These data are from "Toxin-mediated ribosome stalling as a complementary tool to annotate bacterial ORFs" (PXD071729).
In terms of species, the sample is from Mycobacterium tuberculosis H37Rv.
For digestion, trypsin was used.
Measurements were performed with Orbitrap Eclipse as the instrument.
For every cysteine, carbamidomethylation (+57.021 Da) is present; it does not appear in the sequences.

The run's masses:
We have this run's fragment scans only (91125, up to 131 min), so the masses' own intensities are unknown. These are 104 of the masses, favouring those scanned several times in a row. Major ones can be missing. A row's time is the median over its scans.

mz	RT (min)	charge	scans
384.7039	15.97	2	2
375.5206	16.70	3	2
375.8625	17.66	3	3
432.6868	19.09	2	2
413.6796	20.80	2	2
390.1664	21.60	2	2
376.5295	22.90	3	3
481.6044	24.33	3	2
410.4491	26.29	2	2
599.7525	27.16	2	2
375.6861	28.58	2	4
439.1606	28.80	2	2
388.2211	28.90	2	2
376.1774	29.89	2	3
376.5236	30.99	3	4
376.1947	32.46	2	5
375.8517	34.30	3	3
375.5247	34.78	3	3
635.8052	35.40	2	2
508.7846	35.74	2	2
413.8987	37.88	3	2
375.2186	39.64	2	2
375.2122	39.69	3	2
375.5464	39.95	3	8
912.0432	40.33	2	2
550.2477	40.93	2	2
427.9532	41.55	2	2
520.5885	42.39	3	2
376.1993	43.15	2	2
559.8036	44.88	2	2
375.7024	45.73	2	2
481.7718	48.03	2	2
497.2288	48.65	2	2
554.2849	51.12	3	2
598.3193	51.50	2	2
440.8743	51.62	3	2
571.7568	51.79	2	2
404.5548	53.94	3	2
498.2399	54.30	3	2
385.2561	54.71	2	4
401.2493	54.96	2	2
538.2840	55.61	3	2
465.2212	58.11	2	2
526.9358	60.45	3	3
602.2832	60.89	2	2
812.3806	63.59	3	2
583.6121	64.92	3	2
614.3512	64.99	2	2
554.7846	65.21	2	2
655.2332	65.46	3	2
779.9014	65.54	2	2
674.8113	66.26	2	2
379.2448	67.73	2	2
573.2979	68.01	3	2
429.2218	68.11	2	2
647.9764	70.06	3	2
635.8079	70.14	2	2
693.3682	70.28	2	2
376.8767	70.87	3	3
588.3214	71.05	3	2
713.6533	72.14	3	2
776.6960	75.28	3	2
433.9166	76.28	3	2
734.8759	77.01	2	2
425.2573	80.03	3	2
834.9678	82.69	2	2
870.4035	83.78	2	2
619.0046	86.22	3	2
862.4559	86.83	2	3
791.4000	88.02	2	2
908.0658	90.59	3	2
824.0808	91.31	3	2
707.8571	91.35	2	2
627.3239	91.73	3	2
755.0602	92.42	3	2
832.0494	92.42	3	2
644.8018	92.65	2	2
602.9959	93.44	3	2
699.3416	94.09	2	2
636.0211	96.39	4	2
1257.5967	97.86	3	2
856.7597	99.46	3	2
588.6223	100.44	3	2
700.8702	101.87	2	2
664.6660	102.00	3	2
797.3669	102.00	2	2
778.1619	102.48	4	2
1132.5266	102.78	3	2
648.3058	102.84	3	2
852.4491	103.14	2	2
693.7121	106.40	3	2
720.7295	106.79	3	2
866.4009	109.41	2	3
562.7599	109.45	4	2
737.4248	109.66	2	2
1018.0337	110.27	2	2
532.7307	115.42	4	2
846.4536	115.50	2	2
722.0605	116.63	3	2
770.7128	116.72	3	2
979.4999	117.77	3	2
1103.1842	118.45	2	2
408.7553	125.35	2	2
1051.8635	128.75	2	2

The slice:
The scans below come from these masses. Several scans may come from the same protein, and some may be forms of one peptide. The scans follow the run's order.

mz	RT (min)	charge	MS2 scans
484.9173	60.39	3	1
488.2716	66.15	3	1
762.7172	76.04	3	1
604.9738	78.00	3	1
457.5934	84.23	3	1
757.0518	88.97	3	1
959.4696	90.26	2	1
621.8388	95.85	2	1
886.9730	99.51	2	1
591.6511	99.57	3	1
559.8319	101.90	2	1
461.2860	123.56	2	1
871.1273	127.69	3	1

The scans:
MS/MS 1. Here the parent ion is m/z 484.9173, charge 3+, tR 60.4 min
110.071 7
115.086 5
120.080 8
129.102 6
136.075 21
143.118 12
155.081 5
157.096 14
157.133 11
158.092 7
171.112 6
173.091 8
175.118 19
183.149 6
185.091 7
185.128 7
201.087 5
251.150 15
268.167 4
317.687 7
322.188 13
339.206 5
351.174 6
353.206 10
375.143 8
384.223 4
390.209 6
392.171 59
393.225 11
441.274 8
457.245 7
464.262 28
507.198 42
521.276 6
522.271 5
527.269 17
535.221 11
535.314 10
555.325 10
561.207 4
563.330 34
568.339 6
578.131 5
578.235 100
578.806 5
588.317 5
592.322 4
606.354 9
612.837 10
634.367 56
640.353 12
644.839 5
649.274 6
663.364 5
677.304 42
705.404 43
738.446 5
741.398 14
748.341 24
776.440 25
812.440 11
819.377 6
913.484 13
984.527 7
Peak labels:
  110.071 immonium H
  143.118 int AV-CO
  158.092 y(1)-NH3
  171.112 int AV
  175.118 y(1)
  251.150 b(2)
  317.687 b(7)^2
  322.188 b(3)
  353.206 b(8)^2
  375.143 y(3)-NH3
  392.171 y(3)
  393.225 b(4)
  464.262 b(5)
  507.198 y(4)
  561.207 y(5)-NH3
  563.330 b(6)
  578.235 y(5)
  634.367 b(7)
  677.304 y(6)
  705.404 b(8)
  748.341 y(7)
  776.440 b(9)
  819.377 y(8)
Interpretation: LHAAAVAAAVADCGR
Confidence in the match: 99%
Runners-up: none found
Protein: Chromosome partition protein Smc (smc, P9WGF3)

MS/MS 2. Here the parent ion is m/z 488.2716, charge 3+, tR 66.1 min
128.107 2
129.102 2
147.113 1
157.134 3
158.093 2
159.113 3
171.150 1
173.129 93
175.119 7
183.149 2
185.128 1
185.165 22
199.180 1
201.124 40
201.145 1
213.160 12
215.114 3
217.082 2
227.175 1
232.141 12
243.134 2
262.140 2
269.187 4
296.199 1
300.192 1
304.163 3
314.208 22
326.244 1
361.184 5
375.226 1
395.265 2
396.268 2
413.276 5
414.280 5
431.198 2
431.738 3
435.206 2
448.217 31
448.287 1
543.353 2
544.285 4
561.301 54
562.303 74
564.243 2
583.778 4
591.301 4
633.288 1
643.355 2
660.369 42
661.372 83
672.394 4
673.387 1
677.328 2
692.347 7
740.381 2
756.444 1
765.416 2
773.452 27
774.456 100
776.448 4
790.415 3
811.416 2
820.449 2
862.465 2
Peak labels: none made
Interpretation: unknown
A peptide near this m/z would explain some peaks: SIIVLSEGR [z=2] - y(1) 175.119, b(2) 201.124, y(2) 232.141, b(3) 314.208, y(3) 361.184, b(4) 413.276, y(4) 448.217, y(5) 561.301, y(6) 660.369, y(7) 773.452

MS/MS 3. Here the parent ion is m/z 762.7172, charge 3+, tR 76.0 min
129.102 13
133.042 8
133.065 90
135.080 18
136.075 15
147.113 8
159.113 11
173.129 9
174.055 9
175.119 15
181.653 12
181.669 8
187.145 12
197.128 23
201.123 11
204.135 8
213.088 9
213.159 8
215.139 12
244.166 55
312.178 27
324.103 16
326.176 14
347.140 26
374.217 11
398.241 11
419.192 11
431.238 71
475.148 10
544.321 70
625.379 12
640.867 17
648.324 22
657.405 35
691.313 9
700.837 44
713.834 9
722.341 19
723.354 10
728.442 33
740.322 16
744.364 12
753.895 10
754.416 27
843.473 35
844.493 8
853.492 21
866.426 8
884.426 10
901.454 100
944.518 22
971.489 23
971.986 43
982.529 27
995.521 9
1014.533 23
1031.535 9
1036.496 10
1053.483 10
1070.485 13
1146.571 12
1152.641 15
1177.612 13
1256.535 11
Peak labels:
  129.102 y(1)-H2O
  147.113 y(1)
  187.145 a(2)
  197.128 b(2)-H2O
  204.135 y(2)
  215.139 b(2)
  326.176 b(3)-H2O
  398.241 y(4)
  625.379 y(6)
  754.416 y(7)
  853.492 y(8)
  971.489 y(18)^2
  971.986 y(18)^2 isotope
  982.529 y(9)
  1152.641 y(11)
Interpretation: LTEPDDM(+15.99)LTTGIEVEARPPGK isolated at M+1
Confidence in the match: 99%
Runners-up: none found
Protein: Chromosome partition protein Smc (smc, P9WGF3)

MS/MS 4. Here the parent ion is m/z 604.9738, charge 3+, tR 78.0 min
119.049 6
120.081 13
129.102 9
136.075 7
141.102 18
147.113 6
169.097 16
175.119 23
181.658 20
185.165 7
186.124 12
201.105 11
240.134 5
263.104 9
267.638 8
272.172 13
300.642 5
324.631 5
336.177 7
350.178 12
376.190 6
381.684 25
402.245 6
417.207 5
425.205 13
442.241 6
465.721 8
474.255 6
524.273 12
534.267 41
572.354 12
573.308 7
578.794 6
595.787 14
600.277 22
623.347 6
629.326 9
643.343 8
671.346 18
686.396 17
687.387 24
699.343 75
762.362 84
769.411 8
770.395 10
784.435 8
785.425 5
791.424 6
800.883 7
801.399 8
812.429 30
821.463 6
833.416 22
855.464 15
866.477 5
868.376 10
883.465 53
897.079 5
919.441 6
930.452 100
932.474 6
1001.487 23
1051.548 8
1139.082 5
Peak labels:
  120.081 immonium F
  141.102 int AP-CO
  169.097 int AP
  175.119 y(1)
  240.134 int APA
  263.104 int FD
  267.638 y(4)^2
  300.642 b(5)^2
  350.178 b(6)^2
  381.684 y(6)^2
  417.207 y(7)^2
  442.241 b(8)^2
  534.267 y(4)
  600.277 b(5)
  671.346 y(12)^2
  699.343 b(6)
  762.362 y(6)
  784.435 a(7)
  812.429 b(7)
  883.465 b(8)
  930.452 y(8)
  1001.487 y(9)
  1051.548 b(10)
Interpretation: ERGEQVIAPAPMPFDR
Confidence in the match: 99%
Runners-up: none found
Protein: Chromosome partition protein Smc (smc, P9WGF3)

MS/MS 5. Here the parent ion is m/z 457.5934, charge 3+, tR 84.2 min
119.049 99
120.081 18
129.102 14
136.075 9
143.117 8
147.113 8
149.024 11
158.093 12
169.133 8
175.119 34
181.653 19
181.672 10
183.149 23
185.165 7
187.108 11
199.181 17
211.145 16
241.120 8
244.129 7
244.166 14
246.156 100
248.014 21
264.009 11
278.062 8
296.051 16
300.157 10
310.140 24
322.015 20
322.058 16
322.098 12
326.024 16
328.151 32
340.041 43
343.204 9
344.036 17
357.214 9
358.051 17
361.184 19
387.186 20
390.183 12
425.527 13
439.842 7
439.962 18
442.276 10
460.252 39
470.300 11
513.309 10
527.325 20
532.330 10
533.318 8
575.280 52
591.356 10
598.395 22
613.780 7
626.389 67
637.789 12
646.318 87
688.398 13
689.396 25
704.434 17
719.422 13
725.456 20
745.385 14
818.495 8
Peak labels:
  158.093 y(1)-NH3
  175.119 y(1)
  244.129 b(2)
  246.156 y(2)
  357.214 b(3)
  361.184 y(3)
  460.252 y(4)
  470.300 b(4)
  527.325 b(5)
  575.280 y(5)
  598.395 a(6)
  626.389 b(6)
  646.318 y(6)
  725.456 b(7)
  745.385 y(7)
Interpretation: KDLLGVVADVDAR
Confidence in the match: 99%
Runners-up: none found
Protein: Chromosome partition protein Smc (smc, P9WGF3)

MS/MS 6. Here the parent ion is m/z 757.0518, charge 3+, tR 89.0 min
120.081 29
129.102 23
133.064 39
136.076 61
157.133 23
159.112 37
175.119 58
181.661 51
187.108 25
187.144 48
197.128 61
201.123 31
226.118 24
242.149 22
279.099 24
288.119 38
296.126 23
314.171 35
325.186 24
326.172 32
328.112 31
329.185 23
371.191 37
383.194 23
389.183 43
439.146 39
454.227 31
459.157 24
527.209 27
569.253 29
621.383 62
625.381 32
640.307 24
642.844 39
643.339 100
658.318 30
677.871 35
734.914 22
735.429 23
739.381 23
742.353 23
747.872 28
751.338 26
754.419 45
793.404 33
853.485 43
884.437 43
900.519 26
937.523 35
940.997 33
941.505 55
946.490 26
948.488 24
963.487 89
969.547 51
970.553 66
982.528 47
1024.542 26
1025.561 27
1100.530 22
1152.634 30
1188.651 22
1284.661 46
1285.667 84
Peak labels:
  129.102 y(1)-H2O
  187.108 y(2)-NH3
  187.144 a(2)
  197.128 b(2)-H2O
  326.172 b(3)-H2O
  328.112 int PDD
  625.381 y(6)
  677.871 y(13)^2
  754.419 y(7)
  853.485 y(8)
  963.487 y(18)^2
  982.528 y(9)
  1152.634 y(11)
Interpretation: LTEPDDMLTTGIEVEARPPGK
Confidence in the match: 90%
Runners-up: none found
Protein: Chromosome partition protein Smc (smc, P9WGF3)

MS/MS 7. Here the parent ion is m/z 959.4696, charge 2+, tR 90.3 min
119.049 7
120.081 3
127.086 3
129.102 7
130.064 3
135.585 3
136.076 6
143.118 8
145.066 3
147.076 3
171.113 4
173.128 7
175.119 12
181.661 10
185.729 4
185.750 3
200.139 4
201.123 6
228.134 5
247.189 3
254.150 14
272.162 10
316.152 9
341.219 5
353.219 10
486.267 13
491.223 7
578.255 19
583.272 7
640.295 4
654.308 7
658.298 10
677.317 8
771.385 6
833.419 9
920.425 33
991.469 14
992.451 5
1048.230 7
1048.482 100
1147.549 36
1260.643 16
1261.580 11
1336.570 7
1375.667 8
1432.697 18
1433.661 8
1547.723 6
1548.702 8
Peak labels:
  143.118 a(2)
  171.113 b(2)
  173.128 int VT-CO
  175.119 y(1)
  201.123 int VT
  228.134 int VGA
  254.150 b(3)-H2O
  272.162 b(3)
  316.152 int TVD
  341.219 int LVGA
  353.219 b(4)-H2O
  491.223 y(5)
  578.255 y(6)
  640.295 b(7)-H2O
  658.298 b(7)
  677.317 y(7)
  771.385 b(8)
  920.425 y(9)
  991.469 y(10)
  1048.482 y(11)
  1147.549 y(12)
  1260.643 y(13)
  1375.667 y(14)
  1432.697 y(15)
  1547.723 y(16)
Interpretation: AVTVDGDLVGAGWVSGGSDR
Confidence in the match: 99%
Runners-up: none found
Protein: Chromosome partition protein Smc (smc, P9WGF3)

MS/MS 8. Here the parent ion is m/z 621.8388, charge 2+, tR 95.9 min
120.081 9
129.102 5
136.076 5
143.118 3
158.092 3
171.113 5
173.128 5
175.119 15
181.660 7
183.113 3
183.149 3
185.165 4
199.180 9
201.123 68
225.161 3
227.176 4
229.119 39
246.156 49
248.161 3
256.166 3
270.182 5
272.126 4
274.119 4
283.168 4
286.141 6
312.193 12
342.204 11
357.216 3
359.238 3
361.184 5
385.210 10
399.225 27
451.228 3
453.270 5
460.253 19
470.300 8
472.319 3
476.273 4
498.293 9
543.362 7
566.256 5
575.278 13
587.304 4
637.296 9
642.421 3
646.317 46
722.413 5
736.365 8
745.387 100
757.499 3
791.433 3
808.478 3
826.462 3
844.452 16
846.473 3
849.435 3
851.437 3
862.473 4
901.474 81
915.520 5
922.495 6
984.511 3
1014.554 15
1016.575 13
Compared with scan 5, this peptide measures about 128.10 Da lighter. The peaks in common include that scan's y(1), y(2), y(3), y(4), y(5), y(6) and y(7). Moved by the same mass: that scan's b(3) to 229.119 (b(2) here), b(4) to 342.204 (b(3) here), b(5) to 399.225 (b(4) here), b(6) to 498.293 (b(5) here).
Peak labels:
  143.118 int LG-CO
  158.092 y(1)-NH3
  171.113 int LG
  175.119 y(1)
  199.180 int LL-CO
  201.123 a(2)
  227.176 int LL
  229.119 b(2)
  246.156 y(2)
  256.166 int GVV
  270.182 int LGV
  286.141 int VAD
  342.204 b(3)
  361.184 y(3)
  385.210 int VVAD
  399.225 b(4)
  460.253 y(4)
  470.300 a(5)
  498.293 b(5)
  575.278 y(5)
  646.317 y(6)
  745.387 y(7)
  844.452 y(8)
  901.474 y(9)
  1014.554 y(10)
Interpretation: DLLGVVADVDAR
Confidence in the match: 99%
Runners-up: none found
Protein: Chromosome partition protein Smc (smc, P9WGF3)

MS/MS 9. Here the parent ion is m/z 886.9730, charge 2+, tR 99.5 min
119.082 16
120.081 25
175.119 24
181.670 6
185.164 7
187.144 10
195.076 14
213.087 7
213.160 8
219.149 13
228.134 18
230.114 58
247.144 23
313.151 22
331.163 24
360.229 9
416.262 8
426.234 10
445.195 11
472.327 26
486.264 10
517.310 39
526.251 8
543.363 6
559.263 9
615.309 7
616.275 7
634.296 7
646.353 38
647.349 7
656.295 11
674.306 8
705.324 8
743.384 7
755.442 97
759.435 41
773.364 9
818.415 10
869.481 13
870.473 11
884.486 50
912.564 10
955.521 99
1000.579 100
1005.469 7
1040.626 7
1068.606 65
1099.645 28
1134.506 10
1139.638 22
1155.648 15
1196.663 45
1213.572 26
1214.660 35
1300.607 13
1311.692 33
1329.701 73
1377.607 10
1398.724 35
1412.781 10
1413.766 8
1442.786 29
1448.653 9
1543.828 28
Peak labels:
  175.119 y(1)
  185.164 int VI-CO
  213.087 b(2)-NH3
  213.160 int VI
  230.114 b(2)
  313.151 b(3)-H2O
  331.163 b(3)
  416.262 y(3)
  426.234 b(4)-H2O
  445.195 int TLDD
  517.310 y(4)
  646.353 y(5)
  656.295 b(6)-H2O
  674.306 b(6)
  759.435 y(6)
  773.364 b(7)
  869.481 y(7)-H2O
  870.473 y(7)-NH3
  1000.579 y(8)
  1099.645 y(9)
  1196.663 y(10)-H2O
  1214.660 y(10)
  1311.692 y(11)-H2O
  1329.701 y(11)
  1442.786 y(12)
  1543.828 y(13)
Interpretation: TQTLDDVIQLETQLR
Confidence in the match: 99%
Runners-up: none found
Protein: Chromosome partition protein Smc (smc, P9WGF3)
Probable co-eluting peptide: AGVFSDGALAEPADLIAR [z=2] - b(3) 228.134, y(4) 472.327, b(8) 705.324, y(7) 755.442, y(8) 884.486, y(9) 955.521, y(10) 1068.606, y(11) 1139.638, y(14) 1398.724

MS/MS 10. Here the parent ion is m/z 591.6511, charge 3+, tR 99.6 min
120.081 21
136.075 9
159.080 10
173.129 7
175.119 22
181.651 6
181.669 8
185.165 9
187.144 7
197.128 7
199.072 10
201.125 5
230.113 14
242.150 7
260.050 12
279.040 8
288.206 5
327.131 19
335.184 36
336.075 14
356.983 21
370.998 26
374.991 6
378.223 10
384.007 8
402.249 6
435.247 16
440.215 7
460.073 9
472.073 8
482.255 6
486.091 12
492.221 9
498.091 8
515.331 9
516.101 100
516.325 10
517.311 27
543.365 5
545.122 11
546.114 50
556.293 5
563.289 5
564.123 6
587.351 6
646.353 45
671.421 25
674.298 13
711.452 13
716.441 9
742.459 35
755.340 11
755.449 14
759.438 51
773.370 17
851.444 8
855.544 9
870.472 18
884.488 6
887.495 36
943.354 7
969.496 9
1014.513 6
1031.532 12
Same neutral mass as scan 9, at another charge and at about the same time. Shared peaks include scan 9's b(2), b(6), b(7), y(1), y(4), y(5) and y(6).
Peak labels:
  175.119 y(1)
  230.113 b(2)
  288.206 y(2)
  435.247 y(7)-H2O^2
  517.311 y(4)
  646.353 y(5)
  674.298 b(6)
  759.438 y(6)
  773.370 b(7)
  870.472 y(7)-NH3
  887.495 y(7)
  1014.513 b(9)
Interpretation: TQTLDDVIQLETQLR
Confidence in the match: 99%
Runners-up: none found
Protein: Chromosome partition protein Smc (smc, P9WGF3)

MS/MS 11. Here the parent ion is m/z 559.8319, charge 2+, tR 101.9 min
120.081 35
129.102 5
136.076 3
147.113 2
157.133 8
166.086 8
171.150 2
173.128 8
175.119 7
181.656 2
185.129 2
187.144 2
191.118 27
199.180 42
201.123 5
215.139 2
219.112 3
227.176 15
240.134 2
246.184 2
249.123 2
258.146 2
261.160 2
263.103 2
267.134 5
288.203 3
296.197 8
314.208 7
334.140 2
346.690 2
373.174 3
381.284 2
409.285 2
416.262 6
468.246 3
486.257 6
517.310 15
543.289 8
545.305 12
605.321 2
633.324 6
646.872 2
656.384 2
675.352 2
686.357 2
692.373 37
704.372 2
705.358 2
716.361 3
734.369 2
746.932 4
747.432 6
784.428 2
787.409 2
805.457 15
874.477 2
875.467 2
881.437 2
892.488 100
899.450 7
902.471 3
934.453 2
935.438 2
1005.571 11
Peak labels:
  120.081 immonium F
  173.128 int LS-CO
  175.119 y(1)
  199.180 a(2)
  201.123 int LS
  227.176 b(2)
  261.160 int LF
  288.203 y(2)
  296.197 b(3)-H2O
  314.208 b(3)
  346.690 y(5)^2
  409.285 b(4)-H2O
  416.262 y(3)
  545.305 y(4)
  675.352 y(5)-NH3
  692.373 y(5)
  805.457 y(6)
  874.477 y(7)-H2O
  875.467 y(7)-NH3
  892.488 y(7)
  1005.571 y(8)
Interpretation: LLSLFEQLR
Confidence in the match: 99%
Runners-up: none found
Protein: Chromosome partition protein Smc (smc, P9WGF3)

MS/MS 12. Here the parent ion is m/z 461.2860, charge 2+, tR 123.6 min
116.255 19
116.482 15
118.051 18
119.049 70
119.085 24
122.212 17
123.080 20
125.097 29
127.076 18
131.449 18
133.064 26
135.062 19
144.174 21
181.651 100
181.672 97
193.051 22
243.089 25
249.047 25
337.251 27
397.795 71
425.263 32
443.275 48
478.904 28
Peak labels: none made
Interpretation: unknown

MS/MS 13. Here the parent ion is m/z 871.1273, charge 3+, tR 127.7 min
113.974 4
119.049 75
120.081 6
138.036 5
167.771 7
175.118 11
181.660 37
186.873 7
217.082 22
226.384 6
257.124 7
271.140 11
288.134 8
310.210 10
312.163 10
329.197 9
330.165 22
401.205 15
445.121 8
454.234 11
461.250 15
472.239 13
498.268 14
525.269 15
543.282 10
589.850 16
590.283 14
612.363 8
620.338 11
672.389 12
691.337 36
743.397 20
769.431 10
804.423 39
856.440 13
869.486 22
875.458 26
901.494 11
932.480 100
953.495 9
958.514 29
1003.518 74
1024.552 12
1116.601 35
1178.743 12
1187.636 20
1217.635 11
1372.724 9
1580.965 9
Peak labels:
  175.118 y(1)
  217.082 b(2)
  257.124 int NAA
  271.140 int AAQ
  330.165 b(3)
  401.205 b(4)
  454.234 b(5)-H2O
  461.250 y(4)
  472.239 b(5)
  525.269 b(6)-H2O
  543.282 b(6)
  590.283 y(5)
  691.337 y(6)
  743.397 y(15)^2
  804.423 y(7)
  856.440 b(9)
  875.458 y(8)
  932.480 y(9)
  1003.518 y(10)
  1116.601 y(11)
  1187.636 y(12)
  1372.724 y(14)
Interpretation: SELAAAEALAAQLNAALAGALTEQSAR
Confidence in the match: 99%
Runners-up: none found
Protein: Chromosome partition protein Smc (smc, P9WGF3)

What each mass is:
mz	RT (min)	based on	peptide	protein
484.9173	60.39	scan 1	LHAAAVAAAVADCGR	smc
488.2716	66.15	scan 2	unassigned	-
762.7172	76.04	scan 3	LTEPDDM(+15.99)LTTGIEVEARPPGK isolated at M+1	smc
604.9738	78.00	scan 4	ERGEQVIAPAPMPFDR	smc
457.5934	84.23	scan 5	KDLLGVVADVDAR	smc
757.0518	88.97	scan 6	LTEPDDMLTTGIEVEARPPGK	smc
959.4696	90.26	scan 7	AVTVDGDLVGAGWVSGGSDR	smc
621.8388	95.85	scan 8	DLLGVVADVDAR	smc
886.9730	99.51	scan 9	TQTLDDVIQLETQLR	smc
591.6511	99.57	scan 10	TQTLDDVIQLETQLR	smc
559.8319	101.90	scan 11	LLSLFEQLR	smc
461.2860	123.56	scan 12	unassigned	-
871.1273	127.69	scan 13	SELAAAEALAAQLNAALAGALTEQSAR	smc

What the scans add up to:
- Scans 1, 3, 4, 5, 6, 7, 8, 9, 10, 11 and 13: 9 peptides of Chromosome partition protein Smc (smc, P9WGF3). These scans cover residues 637-656, 672-698, 752-766, 842-856, 965-980, 1030-1042, 1075-1095 and 1145-1153 of its 1205 residues.